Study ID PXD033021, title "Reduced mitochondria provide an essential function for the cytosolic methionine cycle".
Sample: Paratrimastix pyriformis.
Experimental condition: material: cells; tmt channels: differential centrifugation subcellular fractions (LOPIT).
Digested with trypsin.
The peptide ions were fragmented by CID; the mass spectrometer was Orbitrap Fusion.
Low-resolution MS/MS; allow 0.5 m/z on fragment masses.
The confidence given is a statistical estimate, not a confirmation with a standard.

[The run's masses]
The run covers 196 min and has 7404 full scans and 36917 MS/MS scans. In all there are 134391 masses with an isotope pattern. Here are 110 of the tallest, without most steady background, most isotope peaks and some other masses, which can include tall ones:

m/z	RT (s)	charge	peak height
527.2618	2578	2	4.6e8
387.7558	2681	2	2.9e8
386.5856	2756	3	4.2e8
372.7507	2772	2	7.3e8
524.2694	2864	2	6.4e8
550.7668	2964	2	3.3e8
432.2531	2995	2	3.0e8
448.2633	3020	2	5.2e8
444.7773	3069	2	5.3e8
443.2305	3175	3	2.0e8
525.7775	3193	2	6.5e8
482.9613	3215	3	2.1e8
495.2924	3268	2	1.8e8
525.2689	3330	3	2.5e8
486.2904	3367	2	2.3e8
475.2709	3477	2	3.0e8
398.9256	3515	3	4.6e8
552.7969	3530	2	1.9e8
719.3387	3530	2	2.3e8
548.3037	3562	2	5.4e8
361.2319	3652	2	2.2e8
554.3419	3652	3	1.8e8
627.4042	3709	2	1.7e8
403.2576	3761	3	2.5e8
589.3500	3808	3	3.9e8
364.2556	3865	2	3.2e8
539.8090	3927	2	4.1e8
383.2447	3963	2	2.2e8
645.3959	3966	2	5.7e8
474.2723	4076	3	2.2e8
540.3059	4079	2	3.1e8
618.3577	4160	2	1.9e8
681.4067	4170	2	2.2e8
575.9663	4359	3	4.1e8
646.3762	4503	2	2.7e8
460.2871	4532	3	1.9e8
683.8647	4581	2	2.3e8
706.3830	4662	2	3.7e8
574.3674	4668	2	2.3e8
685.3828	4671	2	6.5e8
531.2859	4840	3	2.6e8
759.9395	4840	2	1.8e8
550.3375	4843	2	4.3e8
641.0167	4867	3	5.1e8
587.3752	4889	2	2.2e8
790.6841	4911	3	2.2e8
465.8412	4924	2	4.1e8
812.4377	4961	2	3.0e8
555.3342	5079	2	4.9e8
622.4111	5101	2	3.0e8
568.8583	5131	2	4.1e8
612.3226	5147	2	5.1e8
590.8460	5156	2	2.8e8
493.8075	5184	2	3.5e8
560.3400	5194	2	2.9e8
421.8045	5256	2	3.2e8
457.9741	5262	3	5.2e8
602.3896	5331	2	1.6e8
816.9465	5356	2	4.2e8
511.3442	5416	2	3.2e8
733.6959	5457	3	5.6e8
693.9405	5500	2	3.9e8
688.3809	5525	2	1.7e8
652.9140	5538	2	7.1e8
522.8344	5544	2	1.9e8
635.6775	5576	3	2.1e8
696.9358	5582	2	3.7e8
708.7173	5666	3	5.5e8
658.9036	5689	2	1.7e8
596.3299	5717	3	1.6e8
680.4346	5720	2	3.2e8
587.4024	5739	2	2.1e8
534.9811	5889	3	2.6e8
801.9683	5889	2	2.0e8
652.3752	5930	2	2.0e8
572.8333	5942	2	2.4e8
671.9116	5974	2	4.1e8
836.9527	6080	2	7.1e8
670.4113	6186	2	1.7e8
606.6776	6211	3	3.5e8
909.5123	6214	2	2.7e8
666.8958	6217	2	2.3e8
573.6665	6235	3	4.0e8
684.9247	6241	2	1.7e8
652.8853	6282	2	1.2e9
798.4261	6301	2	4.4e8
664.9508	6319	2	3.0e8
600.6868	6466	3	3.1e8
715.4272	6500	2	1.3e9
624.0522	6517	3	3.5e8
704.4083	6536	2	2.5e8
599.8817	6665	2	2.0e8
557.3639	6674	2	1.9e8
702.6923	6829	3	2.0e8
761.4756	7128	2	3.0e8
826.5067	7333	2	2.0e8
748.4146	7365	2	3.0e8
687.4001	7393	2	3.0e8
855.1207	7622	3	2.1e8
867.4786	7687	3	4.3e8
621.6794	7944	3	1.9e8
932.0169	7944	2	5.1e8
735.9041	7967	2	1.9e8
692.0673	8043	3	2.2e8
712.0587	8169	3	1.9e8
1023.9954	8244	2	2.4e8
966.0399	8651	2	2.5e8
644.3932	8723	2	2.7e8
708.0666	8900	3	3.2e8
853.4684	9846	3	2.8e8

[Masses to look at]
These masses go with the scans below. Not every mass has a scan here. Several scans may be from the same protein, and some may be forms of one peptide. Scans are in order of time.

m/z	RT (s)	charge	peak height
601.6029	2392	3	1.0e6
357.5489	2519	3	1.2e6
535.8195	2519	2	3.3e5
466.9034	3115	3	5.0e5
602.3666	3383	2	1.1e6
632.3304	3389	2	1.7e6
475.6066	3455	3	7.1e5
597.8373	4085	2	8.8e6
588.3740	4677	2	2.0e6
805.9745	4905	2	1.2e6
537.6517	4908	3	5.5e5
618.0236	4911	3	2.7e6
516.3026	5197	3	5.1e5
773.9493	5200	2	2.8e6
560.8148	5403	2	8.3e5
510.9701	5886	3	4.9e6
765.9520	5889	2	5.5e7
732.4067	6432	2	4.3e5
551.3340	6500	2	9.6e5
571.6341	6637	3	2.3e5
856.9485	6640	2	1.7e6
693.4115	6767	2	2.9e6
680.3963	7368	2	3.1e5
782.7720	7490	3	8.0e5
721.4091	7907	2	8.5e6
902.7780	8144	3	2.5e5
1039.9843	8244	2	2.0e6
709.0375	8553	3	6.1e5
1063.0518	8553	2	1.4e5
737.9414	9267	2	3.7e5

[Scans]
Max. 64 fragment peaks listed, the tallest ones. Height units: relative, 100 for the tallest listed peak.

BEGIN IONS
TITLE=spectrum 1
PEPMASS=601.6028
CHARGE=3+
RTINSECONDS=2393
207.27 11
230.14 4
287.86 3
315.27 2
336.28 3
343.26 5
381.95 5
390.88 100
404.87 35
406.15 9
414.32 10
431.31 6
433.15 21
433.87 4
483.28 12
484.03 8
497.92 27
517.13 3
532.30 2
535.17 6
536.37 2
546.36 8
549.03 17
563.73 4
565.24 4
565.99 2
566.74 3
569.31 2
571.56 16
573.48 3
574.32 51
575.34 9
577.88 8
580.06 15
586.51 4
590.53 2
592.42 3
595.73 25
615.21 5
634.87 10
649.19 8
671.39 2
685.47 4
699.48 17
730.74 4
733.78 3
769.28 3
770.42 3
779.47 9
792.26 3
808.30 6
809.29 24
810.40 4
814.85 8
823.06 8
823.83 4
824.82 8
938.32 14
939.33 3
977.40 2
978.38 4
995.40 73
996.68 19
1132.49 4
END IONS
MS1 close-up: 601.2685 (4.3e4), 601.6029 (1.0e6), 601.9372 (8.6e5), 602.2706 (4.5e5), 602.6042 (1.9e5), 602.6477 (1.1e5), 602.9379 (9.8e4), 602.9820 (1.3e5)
Call: (tmt)-IAC(cam)PHGEC(cam)NEC(cam)AR (confidence 0.99)
Peaks accounted for:
y3	406.15
y4	535.17
y5	649.19
y6	809.29
y7	938.32
y8	995.40
y9	1132.49
y9++	566.74
y10++	615.21
y12++	730.74
b1	343.26
b2	414.32
b3	574.32
b4	671.39
b6++	433.15
b7++	497.92
b8++	577.88
b9++	634.87
b10++	699.48
b11++	779.47
b12++	814.85
y6-NH3	792.26
a1	315.27
a3	546.36
b5++ or y6++	404.87
precursor-H2O+++	595.73
y4 isotope	536.37
b3 isotope	575.34
y6 isotope	810.40
y7 isotope	939.33

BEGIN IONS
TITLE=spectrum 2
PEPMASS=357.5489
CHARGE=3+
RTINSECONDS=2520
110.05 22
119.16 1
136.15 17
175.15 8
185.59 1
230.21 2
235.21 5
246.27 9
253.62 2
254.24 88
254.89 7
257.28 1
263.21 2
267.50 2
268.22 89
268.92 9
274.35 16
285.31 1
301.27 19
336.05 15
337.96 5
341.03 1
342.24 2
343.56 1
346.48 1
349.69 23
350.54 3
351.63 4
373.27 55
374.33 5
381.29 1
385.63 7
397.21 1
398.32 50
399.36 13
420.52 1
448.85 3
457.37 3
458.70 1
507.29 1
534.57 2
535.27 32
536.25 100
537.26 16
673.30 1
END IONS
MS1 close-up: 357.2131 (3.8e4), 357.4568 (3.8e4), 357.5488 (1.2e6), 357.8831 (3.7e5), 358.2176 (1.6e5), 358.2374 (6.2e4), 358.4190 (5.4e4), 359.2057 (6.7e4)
Call: (tmt)-APHYVVR (confidence 0.99)
Peaks accounted for:
y1	175.15
y2	274.35
y3	373.27
y4	536.25
y4++	268.92
y6++	385.63
b1	301.27
b2	398.32
b3	535.27
b3++	268.22
b4++	349.69
b6++	448.85
precursor-H2O+++	351.63
imm H	110.05
imm Y	136.15
y3 isotope	374.33
y4 isotope	537.26

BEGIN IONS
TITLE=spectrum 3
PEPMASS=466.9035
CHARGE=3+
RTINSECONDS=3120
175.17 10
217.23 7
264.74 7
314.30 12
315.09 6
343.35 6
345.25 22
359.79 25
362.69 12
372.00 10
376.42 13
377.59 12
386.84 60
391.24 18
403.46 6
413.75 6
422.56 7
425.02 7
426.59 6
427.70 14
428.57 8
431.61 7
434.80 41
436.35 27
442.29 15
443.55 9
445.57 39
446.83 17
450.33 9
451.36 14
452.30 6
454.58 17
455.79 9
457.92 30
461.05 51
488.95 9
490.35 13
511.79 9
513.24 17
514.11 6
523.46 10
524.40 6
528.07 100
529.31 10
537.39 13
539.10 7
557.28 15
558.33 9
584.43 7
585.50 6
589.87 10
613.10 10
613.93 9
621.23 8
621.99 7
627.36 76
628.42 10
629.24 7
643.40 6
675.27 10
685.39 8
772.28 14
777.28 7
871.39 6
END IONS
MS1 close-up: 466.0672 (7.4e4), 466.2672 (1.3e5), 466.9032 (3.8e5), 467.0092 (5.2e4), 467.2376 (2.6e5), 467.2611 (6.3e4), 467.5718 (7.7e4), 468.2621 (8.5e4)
Call: (tmt)-DPANPFHSER (confidence 0.99)
Peaks accounted for:
y1	175.17
y3	391.24
y4++	264.74
y5	675.27
y6	772.28
y6++	386.84
y9++	528.07
b1	345.25
b2	442.29
b3	513.24
b4	627.36
b5++	362.69
b6	871.39
b6++	436.35
b9++	613.10
y7-H2O++	434.80
precursor-H2O+++	461.05
b3 isotope	514.11
b4 isotope	628.42

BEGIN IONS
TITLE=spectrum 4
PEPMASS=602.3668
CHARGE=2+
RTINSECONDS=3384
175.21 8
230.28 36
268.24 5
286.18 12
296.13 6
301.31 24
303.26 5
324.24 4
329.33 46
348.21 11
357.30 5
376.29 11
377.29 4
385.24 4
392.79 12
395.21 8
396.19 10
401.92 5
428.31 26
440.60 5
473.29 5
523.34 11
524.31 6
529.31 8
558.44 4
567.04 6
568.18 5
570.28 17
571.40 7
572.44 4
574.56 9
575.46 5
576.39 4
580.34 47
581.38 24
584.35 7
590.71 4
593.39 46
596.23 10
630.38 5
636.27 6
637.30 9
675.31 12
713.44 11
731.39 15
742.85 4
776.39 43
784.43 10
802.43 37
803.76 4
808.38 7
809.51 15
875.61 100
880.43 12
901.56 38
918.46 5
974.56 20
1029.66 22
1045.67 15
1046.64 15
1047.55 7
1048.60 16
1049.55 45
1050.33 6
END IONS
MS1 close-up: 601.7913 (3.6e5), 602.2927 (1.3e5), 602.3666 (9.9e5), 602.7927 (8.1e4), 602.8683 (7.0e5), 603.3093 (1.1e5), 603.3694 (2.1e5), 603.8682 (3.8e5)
Call: (tmt)-VVTTTAVQR (confidence 0.99)
Peaks accounted for:
y1	175.21
y2	303.26
y4	473.29
y5	574.56
y6	675.31
y7	776.39
y8	875.61
b1	329.33
b2	428.31
b3	529.31
b4	630.38
b5	731.39
b6	802.43
b7	901.56
b8	1029.66
y2-NH3	286.18
y3-NH3	385.24
b5-H2O	713.44
b6-H2O	784.43
a1	301.31
precursor-H2O++	593.39
y5 isotope	575.46

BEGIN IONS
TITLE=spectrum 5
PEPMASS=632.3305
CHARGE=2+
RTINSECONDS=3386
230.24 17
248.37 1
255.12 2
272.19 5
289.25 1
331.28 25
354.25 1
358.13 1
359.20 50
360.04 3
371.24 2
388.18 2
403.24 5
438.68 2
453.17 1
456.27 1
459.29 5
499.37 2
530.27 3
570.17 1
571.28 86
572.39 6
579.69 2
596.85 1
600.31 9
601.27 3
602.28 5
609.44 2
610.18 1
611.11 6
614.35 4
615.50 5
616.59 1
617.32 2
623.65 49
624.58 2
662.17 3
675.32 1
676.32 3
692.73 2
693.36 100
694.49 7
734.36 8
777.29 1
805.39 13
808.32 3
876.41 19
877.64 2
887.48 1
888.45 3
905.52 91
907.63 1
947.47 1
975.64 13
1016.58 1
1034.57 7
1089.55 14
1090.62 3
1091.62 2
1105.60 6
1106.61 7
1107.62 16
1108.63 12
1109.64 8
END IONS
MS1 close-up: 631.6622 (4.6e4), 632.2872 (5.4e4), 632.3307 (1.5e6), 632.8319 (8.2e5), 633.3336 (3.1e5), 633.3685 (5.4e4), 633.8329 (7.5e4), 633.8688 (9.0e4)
Call: (tmt)-EPDYAAVNR (confidence 0.99)
Peaks accounted for:
y4	459.29
y4++	230.24
y5	530.27
y6	693.36
y7	808.32
y8	905.52
b1	359.20
b3	571.28
b4	734.36
b5	805.39
b6	876.41
b7	975.64
b8	1089.55
y2-NH3	272.19
y3-NH3	371.24
y6-NH3	676.32
y8-NH3	888.45
a1	331.28
precursor-H2O++	623.65
b1 isotope	360.04
b3 isotope	572.39
y6 isotope	694.49
b8 isotope	1090.62

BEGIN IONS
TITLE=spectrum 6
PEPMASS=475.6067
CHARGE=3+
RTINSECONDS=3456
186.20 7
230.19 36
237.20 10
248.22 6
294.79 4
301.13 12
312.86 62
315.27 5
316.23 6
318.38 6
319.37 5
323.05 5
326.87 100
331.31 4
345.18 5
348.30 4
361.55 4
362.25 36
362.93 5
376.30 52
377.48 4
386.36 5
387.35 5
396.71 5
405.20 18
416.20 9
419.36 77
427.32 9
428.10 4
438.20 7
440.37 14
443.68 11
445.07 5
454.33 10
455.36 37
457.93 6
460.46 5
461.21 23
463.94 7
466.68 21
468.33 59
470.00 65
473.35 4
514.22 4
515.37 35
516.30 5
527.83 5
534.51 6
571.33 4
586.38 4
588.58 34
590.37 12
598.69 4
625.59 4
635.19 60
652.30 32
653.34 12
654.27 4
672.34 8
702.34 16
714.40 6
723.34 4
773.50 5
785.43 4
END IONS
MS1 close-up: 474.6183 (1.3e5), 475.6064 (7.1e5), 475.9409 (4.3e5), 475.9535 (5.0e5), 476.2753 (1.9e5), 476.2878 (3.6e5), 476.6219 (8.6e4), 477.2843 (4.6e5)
Call: (tmt)-WVHANDPK(tmt) (confidence 0.99)
Peaks accounted for:
y1	376.30
y2	473.35
y2++	237.20
y3	588.58
y4	702.34
y5	773.50
b1	416.20
b2	515.37
b3	652.30
b3++	326.87
b4	723.34
b4++	362.25
b5++	419.36
y2-H2O	455.36
precursor-H2O+++	470.00
y1 isotope	377.48
b2 isotope	516.30
b3 isotope	653.34

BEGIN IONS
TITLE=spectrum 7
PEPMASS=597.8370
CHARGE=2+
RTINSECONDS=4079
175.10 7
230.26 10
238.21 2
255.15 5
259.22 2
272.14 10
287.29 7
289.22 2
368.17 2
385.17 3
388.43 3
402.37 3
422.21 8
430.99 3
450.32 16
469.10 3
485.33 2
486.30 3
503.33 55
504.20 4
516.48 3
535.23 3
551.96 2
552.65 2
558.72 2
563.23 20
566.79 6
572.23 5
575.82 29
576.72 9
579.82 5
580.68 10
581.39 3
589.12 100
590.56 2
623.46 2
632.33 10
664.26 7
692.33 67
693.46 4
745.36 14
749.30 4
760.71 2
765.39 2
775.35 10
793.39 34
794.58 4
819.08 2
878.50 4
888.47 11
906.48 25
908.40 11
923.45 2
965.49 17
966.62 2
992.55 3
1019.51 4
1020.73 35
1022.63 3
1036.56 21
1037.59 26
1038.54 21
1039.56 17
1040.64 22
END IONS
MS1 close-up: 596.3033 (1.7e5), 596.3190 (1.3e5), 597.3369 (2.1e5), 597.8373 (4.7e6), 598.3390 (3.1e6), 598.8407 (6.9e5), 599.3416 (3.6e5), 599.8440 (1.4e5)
Call: (tmt)-GYIETINR (confidence 0.99)
Peaks accounted for:
y1	175.10
y2	289.22
y4	503.33
y5	632.33
y6	745.36
y7	908.40
b1	287.29
b2	450.32
b3	563.23
b4	692.33
b5	793.39
b6	906.48
y2-NH3	272.14
y3-NH3	385.17
y4-H2O	485.33
y4-NH3	486.30
b5-H2O	775.35
b6-H2O	888.47
a1	259.22
a2	422.21
a3	535.23
a6	878.50
a7	992.55
precursor-H2O++	589.12
y4 isotope	504.20
b4 isotope	693.46
b5 isotope	794.58

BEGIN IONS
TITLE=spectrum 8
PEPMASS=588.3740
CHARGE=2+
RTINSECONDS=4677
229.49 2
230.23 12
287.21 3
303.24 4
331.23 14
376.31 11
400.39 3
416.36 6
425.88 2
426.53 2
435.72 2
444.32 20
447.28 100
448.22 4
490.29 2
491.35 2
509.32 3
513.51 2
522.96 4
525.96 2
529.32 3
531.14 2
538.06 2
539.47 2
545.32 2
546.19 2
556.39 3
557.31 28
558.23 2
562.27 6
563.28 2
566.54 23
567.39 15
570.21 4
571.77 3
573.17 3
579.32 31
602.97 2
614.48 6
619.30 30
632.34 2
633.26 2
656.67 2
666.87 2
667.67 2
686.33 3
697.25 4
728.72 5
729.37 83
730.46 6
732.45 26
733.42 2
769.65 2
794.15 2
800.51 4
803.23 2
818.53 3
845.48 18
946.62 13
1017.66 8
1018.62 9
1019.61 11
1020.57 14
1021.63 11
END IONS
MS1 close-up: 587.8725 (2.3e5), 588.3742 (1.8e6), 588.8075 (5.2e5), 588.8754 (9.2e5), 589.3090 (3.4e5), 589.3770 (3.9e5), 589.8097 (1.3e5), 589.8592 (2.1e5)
Call: (tmt)-TILGDAK(tmt) (confidence 0.99)
Peaks accounted for:
y1	376.31
y2	447.28
y3	562.27
y4	619.30
y5	732.45
y6	845.48
b1	331.23
b2	444.32
b3	557.31
b4	614.48
b5	729.37
b6	800.51
a1	303.24
a2	416.36
a3	529.32
precursor-H2O++	579.32
y2 isotope	448.22
b3 isotope	558.23
y3 isotope	563.28
b5 isotope	730.46
y5 isotope	733.42

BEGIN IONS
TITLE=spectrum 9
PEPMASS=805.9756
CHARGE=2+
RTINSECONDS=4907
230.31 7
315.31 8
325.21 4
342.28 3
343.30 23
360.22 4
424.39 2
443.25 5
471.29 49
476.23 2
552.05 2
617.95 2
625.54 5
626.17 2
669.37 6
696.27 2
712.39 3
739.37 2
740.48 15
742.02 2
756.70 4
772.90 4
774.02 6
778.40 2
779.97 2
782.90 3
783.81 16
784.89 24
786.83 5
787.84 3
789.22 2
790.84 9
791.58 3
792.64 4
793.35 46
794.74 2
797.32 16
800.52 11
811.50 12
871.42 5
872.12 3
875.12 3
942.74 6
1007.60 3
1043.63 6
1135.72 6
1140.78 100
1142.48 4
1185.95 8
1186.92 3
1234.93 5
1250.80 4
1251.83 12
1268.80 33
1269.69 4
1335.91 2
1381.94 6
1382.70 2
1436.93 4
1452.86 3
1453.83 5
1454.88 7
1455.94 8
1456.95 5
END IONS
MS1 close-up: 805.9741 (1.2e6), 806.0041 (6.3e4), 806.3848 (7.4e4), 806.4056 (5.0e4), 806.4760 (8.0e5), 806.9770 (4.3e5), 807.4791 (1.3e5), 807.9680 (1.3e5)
Call: (tmt)-IQPTAAPVQVTTR (confidence 0.99)
Peaks accounted for:
y4	476.23
y7	800.52
y10	1043.63
y11	1140.78
y12	1268.80
b1	343.30
b2	471.29
b4	669.37
b5	740.48
b6	811.50
b8	1007.60
b9	1135.72
b11	1335.91
b12	1436.93
y3-NH3	360.22
y12-H2O	1250.80
y12-NH3	1251.83
a1	315.31
precursor-H2O++	797.32
y12 isotope	1269.69

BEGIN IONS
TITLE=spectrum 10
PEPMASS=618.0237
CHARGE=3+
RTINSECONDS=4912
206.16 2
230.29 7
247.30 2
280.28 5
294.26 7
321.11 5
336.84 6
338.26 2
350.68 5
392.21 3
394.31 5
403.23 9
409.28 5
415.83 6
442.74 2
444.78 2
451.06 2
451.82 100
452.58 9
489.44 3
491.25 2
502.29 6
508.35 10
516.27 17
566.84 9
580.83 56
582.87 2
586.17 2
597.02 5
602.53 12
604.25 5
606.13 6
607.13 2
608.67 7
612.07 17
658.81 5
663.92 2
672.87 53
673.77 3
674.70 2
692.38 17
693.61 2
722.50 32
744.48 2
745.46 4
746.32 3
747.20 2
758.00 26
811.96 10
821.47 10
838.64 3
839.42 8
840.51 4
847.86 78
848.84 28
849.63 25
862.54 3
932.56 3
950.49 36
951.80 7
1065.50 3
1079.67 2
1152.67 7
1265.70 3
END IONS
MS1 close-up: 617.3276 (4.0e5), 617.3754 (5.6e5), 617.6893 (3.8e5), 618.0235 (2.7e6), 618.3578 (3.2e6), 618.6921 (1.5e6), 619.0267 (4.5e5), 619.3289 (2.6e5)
Call: (tmt)-K(tmt)ISDEEAIVAYR (confidence 0.99)
Peaks accounted for:
y2	338.26
y3	409.28
y4	508.35
y6	692.38
y7	821.47
y8	950.49
y9	1065.50
y10	1152.67
y11	1265.70
b1++	294.26
b3++	394.31
b4++	451.82
b5++	516.27
b6++	580.83
b8++	672.87
b9++	722.50
b10++	758.00
b11++	839.42
y3-NH3	392.21
y4-NH3	491.25
b8-H2O++	663.92
precursor-H2O+++	612.07

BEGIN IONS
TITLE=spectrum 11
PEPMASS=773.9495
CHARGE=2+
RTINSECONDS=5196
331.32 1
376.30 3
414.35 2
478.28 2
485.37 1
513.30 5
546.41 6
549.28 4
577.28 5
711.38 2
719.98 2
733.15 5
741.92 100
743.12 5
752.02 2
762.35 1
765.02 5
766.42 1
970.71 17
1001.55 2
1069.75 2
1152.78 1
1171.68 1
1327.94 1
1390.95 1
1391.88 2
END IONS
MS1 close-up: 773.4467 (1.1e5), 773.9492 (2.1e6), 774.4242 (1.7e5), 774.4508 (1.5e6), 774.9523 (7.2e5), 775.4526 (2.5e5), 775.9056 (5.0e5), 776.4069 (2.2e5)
Call: (tmt)-TM(ox)VPTPEGLK(tmt) (confidence 0.99)
Peaks accounted for:
y1	376.30
y3	546.41
y7	970.71
b2	478.28
b3	577.28
b7	1001.55
b9	1171.68
a3	549.28
precursor-H2O++	765.02

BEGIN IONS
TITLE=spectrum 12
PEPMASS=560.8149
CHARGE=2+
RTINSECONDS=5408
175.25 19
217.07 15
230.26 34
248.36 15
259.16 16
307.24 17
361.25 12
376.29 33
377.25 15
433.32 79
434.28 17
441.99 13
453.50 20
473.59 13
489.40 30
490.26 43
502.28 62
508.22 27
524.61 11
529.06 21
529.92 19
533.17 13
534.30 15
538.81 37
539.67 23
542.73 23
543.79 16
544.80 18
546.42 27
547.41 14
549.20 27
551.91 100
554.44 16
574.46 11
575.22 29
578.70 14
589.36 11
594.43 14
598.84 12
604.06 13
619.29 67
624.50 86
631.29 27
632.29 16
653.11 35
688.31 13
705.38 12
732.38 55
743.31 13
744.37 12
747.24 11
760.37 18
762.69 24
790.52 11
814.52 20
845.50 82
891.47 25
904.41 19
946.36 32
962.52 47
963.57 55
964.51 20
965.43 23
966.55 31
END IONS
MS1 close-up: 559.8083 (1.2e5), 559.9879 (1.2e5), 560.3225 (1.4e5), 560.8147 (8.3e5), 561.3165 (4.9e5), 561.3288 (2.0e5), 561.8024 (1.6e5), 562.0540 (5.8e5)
Call: (tmt)-MEELLTR (confidence 0.99)
Peaks accounted for:
y1	175.25
y4	502.28
y5	631.29
y6	760.37
b1	361.25
b2	490.26
b3	619.29
b4	732.38
b5	845.50
b6	946.36
y2-NH3	259.16
precursor-H2O++	551.91

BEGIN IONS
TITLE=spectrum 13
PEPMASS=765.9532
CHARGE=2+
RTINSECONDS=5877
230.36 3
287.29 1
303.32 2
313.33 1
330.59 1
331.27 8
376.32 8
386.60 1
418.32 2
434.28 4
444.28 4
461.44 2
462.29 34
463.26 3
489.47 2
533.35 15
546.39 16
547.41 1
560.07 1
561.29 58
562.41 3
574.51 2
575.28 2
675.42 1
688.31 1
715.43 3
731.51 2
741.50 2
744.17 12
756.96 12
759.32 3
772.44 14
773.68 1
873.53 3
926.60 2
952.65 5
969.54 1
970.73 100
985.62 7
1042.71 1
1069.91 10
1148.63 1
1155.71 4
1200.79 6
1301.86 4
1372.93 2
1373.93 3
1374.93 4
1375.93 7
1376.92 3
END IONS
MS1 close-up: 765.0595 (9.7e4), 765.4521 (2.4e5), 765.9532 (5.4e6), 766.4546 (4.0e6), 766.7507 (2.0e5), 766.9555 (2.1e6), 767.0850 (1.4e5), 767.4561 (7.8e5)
Compared with scan 11, this peptide measures about 15.99 Da lighter. The peaks in common include scan 11's y1, y3 and y7. Shifted by that mass: scan 11's b2 to 462.29, b3 to 561.29, b7 to 985.62, b9 to 1155.71.
Call: (tmt)-TMVPTPEGLK(tmt) (confidence 0.99)
Peaks accounted for:
y1	376.32
y2	489.47
y3	546.39
y4	675.42
y5	772.44
y6	873.53
y7	970.73
y8	1069.91
y9	1200.79
b1	331.27
b2	462.29
b3	561.29
b7	985.62
b9	1155.71
y7-H2O	952.65
b2-H2O	444.28
b5-H2O	741.50
a2	434.28
a3	533.35
a5	731.51
precursor-H2O++	756.96
b2 isotope	463.26
y3 isotope	547.41
b3 isotope	562.41

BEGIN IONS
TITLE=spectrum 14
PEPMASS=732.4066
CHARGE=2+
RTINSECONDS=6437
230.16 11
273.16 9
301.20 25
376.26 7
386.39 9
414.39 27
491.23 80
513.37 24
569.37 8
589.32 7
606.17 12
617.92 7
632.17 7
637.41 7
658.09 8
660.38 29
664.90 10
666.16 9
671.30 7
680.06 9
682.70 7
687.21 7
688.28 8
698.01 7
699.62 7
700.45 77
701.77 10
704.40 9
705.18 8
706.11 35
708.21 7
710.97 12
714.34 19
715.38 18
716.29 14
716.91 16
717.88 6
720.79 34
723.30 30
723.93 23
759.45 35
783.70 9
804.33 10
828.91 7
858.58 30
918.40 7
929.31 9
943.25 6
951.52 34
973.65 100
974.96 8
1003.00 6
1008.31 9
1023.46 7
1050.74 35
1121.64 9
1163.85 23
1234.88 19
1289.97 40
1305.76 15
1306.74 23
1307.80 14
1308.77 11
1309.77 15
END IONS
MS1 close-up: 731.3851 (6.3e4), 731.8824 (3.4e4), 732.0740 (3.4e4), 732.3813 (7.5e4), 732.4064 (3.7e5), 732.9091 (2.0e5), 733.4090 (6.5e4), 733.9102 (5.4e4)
Call: (tmt)-AIVFVVDSNDR (confidence 0.99)
Peaks accounted for:
y4	491.23
y5	606.17
y7	804.33
y8	951.52
y9	1050.74
y10	1163.85
b1	301.20
b2	414.39
b3	513.37
b4	660.38
b5	759.45
b6	858.58
b7	973.65
b10	1289.97
y5-NH3	589.32
y6-H2O	687.21
y6-NH3	688.28
a2	386.39
a1 or y2-NH3	273.16
precursor-H2O++	723.30

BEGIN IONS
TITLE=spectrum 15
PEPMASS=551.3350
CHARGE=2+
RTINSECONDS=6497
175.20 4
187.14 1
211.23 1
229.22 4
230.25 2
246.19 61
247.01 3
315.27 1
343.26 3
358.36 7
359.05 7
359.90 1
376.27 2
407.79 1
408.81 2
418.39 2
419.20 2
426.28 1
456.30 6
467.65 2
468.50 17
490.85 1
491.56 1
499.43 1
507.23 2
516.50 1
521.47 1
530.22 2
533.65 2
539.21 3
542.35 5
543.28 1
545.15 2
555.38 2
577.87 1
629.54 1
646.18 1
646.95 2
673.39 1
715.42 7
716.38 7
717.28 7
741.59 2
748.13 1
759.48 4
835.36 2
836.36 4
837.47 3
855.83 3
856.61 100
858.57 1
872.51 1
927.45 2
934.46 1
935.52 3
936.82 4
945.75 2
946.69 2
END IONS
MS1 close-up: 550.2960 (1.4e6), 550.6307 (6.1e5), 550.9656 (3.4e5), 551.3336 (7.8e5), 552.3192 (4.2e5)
Call: (tmt)-LIVWDAR (confidence 0.80)
Peaks accounted for:
y1	175.20
y2	246.19
y6	759.48
b2	456.30
b4	741.59
b5	856.61
y2-NH3	229.22
precursor-H2O++	542.35

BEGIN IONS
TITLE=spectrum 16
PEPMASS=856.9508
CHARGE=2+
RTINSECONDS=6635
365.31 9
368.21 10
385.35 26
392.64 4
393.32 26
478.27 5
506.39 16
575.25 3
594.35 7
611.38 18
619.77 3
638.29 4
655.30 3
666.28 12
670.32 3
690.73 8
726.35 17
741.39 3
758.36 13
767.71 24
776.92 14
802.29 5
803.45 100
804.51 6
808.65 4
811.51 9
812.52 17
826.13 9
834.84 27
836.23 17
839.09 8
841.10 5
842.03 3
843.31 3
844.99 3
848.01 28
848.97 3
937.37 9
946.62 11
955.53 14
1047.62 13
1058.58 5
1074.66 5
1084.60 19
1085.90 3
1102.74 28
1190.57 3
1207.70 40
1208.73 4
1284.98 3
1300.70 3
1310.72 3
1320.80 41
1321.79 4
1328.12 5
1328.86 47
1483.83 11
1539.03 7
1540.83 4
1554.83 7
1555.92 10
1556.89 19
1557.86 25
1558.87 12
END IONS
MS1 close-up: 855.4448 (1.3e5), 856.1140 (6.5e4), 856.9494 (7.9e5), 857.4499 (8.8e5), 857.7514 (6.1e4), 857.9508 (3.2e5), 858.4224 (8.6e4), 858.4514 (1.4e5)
Call: (tmt)-YIC(cam)TSTFPEPLR (confidence 0.99)
Peaks accounted for:
y3	385.35
y5	611.38
y6	758.36
y8	946.62
y9	1047.62
y10	1207.70
y11	1320.80
b1	393.32
b2	506.39
b3	666.28
b6	955.53
b7	1102.74
b9	1328.86
y3-NH3	368.21
y5-NH3	594.35
y6-NH3	741.39
y10-NH3	1190.57
b7-H2O	1084.60
b9-H2O	1310.72
a1	365.31
a3	638.29
a7	1074.66
a9	1300.70
precursor-H2O++	848.01
y10 isotope	1208.73
y11 isotope	1321.79

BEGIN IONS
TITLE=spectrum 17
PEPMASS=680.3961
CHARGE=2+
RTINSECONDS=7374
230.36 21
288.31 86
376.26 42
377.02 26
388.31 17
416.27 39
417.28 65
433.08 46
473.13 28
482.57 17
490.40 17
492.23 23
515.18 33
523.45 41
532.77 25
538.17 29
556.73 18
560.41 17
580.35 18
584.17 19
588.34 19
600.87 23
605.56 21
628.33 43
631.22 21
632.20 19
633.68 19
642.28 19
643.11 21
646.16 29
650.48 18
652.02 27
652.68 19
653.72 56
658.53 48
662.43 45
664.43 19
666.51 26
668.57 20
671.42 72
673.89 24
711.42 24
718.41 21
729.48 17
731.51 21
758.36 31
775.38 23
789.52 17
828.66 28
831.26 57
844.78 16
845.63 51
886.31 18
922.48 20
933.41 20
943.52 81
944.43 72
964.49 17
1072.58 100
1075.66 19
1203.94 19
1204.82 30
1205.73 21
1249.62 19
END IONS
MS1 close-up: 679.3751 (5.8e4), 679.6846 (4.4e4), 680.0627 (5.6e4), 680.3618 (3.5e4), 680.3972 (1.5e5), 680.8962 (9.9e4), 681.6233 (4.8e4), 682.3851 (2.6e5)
Call: (tmt)-WVLTVDEIR (confidence 0.99)
Peaks accounted for:
y2	288.31
y3	417.28
y5	631.22
y7	845.63
b1	416.27
b2	515.18
b3	628.33
b4	729.48
b5	828.66
b6	943.52
b7	1072.58
b4-H2O	711.42
a1	388.31
precursor-H2O++	671.42

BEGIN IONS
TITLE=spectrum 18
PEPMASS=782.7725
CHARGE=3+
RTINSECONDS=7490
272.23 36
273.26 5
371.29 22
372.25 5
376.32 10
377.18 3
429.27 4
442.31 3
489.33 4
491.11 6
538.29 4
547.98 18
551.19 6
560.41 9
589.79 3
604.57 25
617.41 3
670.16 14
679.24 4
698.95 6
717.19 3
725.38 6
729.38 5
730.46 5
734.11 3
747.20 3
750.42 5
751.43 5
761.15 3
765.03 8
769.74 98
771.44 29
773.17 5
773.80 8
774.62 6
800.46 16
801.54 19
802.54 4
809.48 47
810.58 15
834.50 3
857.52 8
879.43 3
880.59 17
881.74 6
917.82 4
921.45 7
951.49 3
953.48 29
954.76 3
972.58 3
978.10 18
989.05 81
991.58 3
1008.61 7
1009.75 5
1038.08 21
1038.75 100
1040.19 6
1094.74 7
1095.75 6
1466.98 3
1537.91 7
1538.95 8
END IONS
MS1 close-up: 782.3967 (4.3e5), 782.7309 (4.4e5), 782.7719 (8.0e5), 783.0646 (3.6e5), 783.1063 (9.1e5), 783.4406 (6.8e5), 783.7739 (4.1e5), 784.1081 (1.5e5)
Call: (tmt)-QAMPQPVILMQAPAQAAVPR (confidence 0.90)
Peaks accounted for:
y2	272.23
y3	371.29
y4	442.31
y8	809.48
y9	880.59
y10	1008.61
b2	429.27
b3	560.41
b8	1094.74
b8++	547.98
b9++	604.57
b10++	670.16
b11	1466.98
b11++	734.11
b12	1537.91
b12++	769.74
b16++	953.48
b18++	1038.08
y10-NH3	991.58
y3 isotope	372.25
y8 isotope	810.58
y9 isotope	881.74
y10 isotope	1009.75
b8 isotope	1095.75
b12 isotope	1538.95

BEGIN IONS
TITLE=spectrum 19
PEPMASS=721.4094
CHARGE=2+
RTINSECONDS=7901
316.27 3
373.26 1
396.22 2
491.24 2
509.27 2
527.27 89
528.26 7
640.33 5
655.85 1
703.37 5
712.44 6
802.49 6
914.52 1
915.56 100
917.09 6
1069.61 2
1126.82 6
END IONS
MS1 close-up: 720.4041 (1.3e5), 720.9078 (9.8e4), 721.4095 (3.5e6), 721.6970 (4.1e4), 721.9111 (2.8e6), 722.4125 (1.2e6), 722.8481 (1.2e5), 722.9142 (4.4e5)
Call: (tmt)-IASSDVLPGGPSI (confidence 0.90)
Peaks accounted for:
y3	316.27
y4	373.26
y6	527.27
y7	640.33
b5	703.37
b6	802.49
b7	915.56
b9	1069.61
b10	1126.82
y6-H2O	509.27
b2-H2O	396.22
precursor-H2O++	712.44
y6 isotope	528.26

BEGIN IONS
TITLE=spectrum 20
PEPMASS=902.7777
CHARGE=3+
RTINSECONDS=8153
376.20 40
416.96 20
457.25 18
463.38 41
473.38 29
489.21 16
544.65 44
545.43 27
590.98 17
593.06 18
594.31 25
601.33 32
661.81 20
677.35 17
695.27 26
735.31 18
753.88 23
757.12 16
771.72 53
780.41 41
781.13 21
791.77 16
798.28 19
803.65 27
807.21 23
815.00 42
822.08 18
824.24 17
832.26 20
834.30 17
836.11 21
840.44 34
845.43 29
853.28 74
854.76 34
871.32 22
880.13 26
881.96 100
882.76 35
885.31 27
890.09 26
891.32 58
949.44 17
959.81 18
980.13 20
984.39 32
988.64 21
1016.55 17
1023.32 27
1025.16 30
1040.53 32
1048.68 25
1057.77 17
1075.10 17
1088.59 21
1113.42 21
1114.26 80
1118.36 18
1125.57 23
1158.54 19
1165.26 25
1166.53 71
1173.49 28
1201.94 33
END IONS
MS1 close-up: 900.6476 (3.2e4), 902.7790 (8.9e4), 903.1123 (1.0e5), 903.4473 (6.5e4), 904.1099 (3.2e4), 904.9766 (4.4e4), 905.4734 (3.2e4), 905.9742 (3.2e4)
Call: (tmt)-TFDPAAANAIEQTYC(cam)ETMSK(tmt) (confidence 0.99)
Peaks accounted for:
y1	376.20
y2	463.38
y3	594.31
y4	695.27
y5	824.24
y6	984.39
y12++	845.43
y17++	1057.77
b6	832.26
b9	1088.59
b10++	601.33
b13++	780.41
b19++	1166.53
y4-H2O	677.35

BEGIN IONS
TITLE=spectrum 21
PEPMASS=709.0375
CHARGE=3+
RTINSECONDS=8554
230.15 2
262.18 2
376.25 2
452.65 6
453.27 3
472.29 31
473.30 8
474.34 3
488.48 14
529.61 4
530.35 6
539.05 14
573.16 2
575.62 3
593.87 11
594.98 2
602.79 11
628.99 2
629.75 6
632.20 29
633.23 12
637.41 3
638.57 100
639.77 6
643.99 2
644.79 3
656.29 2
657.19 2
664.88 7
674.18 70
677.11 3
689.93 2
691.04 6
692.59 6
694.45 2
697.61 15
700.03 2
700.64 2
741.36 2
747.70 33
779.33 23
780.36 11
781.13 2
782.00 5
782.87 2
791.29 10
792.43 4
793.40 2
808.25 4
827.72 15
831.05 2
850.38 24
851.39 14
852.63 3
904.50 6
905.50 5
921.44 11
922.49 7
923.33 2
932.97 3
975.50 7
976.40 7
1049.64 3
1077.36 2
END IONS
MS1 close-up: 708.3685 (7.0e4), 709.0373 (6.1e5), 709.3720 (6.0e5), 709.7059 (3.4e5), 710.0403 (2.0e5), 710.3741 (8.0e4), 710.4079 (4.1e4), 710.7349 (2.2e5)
Call: (tmt)-EDVAFLATQAAFC(cam)PLSR (confidence 0.99)
Peaks accounted for:
y4	472.29
y5	632.20
y6	779.33
y7	850.38
y8	921.44
b3	573.16
b5	791.29
b6	904.50
b7	975.50
b7++	488.48
b8++	539.05
b10++	638.57
b11++	674.18
b12++	747.70
b13++	827.72
b9-H2O++	593.87
b11-H2O++	664.88
y4 isotope	473.30
y5 isotope	633.23
y6 isotope	780.36
b5 isotope	792.43
y7 isotope	851.39
y8 isotope	922.49

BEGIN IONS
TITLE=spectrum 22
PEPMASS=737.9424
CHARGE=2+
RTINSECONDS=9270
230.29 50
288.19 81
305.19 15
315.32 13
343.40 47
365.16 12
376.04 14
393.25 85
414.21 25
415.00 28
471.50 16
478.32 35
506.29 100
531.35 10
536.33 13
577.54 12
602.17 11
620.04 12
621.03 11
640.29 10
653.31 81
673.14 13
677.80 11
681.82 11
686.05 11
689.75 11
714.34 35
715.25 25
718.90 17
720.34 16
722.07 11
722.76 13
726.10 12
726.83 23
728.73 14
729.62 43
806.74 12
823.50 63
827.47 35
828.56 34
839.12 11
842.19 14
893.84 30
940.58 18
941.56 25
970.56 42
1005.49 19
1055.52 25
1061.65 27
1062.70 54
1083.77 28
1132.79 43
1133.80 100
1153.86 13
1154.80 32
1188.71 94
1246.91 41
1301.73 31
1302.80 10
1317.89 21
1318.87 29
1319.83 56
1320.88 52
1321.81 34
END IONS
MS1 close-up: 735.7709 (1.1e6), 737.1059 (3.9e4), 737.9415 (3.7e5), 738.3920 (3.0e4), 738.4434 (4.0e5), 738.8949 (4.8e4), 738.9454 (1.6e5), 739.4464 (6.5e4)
Call: (tmt)-LAGGWILNVFR (confidence 0.90)
Peaks accounted for:
y9	1061.65
y9++	531.35
y10	1132.79
b1	343.40
b2	414.21
b3	471.50
b5	714.34
b6	827.47
b7	940.58
b9	1153.86
y2-NH3	305.19
a1	315.32

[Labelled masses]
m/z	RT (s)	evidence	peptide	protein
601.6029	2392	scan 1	(tmt)-IAC(cam)PHGEC(cam)NEC(cam)AR	Adp-ribosylation factor (A0ABQ8U713)
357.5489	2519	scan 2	(tmt)-APHYVVR	Vps52 (A0ABQ8UE80)
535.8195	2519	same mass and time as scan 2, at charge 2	(tmt)-APHYVVR	Vps52 (A0ABQ8UE80)
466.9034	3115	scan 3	(tmt)-DPANPFHSER	Uncharacterized protein (A0ABQ8UYL8)
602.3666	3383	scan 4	(tmt)-VVTTTAVQR	Uncharacterized protein (A0ABQ8UHU9)
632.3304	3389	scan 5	(tmt)-EPDYAAVNR	Uncharacterized protein (A0ABQ8UYL8)
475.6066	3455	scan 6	(tmt)-WVHANDPK(tmt)	Vps52 (A0ABQ8UE80)
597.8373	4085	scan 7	(tmt)-GYIETINR	Acyl-CoA-binding protein (A0ABQ8UVK1)
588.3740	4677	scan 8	(tmt)-TILGDAK(tmt)	Uncharacterized protein (A0ABQ8UYL8)
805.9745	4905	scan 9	(tmt)-IQPTAAPVQVTTR	Uncharacterized protein (A0ABQ8UYL8)
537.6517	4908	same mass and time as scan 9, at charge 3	(tmt)-IQPTAAPVQVTTR	Uncharacterized protein (A0ABQ8UYL8)
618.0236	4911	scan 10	(tmt)-K(tmt)ISDEEAIVAYR	Acyl-CoA-binding protein (A0ABQ8UVK1)
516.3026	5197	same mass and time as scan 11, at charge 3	(tmt)-TM(ox)VPTPEGLK(tmt)	Thioredoxin peroxidase (A0ABQ8UD85)
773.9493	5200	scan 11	(tmt)-TM(ox)VPTPEGLK(tmt)	Thioredoxin peroxidase (A0ABQ8UD85)
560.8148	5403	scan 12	(tmt)-MEELLTR	Vps52 (A0ABQ8UE80)
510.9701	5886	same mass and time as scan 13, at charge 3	(tmt)-TMVPTPEGLK(tmt)	Thioredoxin peroxidase (A0ABQ8UD85)
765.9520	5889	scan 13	(tmt)-TMVPTPEGLK(tmt)	Thioredoxin peroxidase (A0ABQ8UD85)
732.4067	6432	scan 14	(tmt)-AIVFVVDSNDR	Adp-ribosylation factor (A0ABQ8U713)
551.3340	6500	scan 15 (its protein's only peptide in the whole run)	(tmt)-LIVWDAR (uncertain)	Histone-binding protein RBBP7 (A0ABQ8U756), if the peptide is right (rests on one peptide)
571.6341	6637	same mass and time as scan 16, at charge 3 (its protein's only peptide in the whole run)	(tmt)-YIC(cam)TSTFPEPLR	Proteasome assembly chaperone 2 (A0ABQ8UMR0) (rests on one peptide)
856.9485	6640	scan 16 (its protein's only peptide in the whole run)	(tmt)-YIC(cam)TSTFPEPLR	Proteasome assembly chaperone 2 (A0ABQ8UMR0) (rests on one peptide)
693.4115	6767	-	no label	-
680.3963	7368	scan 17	(tmt)-WVLTVDEIR	Uncharacterized protein (A0ABQ8UYL8)
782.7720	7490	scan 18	(tmt)-QAMPQPVILMQAPAQAAVPR	Uncharacterized protein (A0ABQ8UHU9)
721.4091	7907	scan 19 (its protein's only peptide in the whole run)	(tmt)-IASSDVLPGGPSI	Vesicle transport protein (A0ABQ8UVP5) (rests on one peptide)
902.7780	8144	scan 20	(tmt)-TFDPAAANAIEQTYC(cam)ETMSK(tmt)	Vps52 (A0ABQ8UE80)
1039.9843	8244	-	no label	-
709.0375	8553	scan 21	(tmt)-EDVAFLATQAAFC(cam)PLSR	Uncharacterized protein (A0ABQ8UYL8)
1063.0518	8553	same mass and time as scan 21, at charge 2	(tmt)-EDVAFLATQAAFC(cam)PLSR	Uncharacterized protein (A0ABQ8UYL8)
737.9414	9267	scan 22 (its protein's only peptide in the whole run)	(tmt)-LAGGWILNVFR	CoA-binding domain protein (A0ABQ8UM43) (rests on one peptide)

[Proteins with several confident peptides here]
- Scans 1 and 14: 2 peptides of Adp-ribosylation factor (PAPYR_11155, A0ABQ8U713). These scans cover residues 88-98 and 101-113 of its 193 residues.
- Scans 2, 6, 12 and 20: 4 peptides of Vps52 (PAPYR_7985, A0ABQ8UE80). These scans cover residues 89-95, 194-201, 264-283 and 644-650 of its 869 residues.
- Scans 3, 5, 8, 9, 17 and 21: 6 peptides of Uncharacterized protein (PAPYR_1529, A0ABQ8UYL8). These scans cover residues 78-90, 241-247, 307-316, 321-337, 373-381 and 484-492 of its 499 residues.
- Scans 4 and 18: 2 peptides of Uncharacterized protein (PAPYR_5337, A0ABQ8UHU9). These scans cover residues 92-100 and 124-143 of its 212 residues.
- Scans 7 and 10: 2 peptides of Acyl-CoA-binding protein (PAPYR_375, A0ABQ8UVK1). These scans cover residues 31-42 and 85-92 of its 98 residues.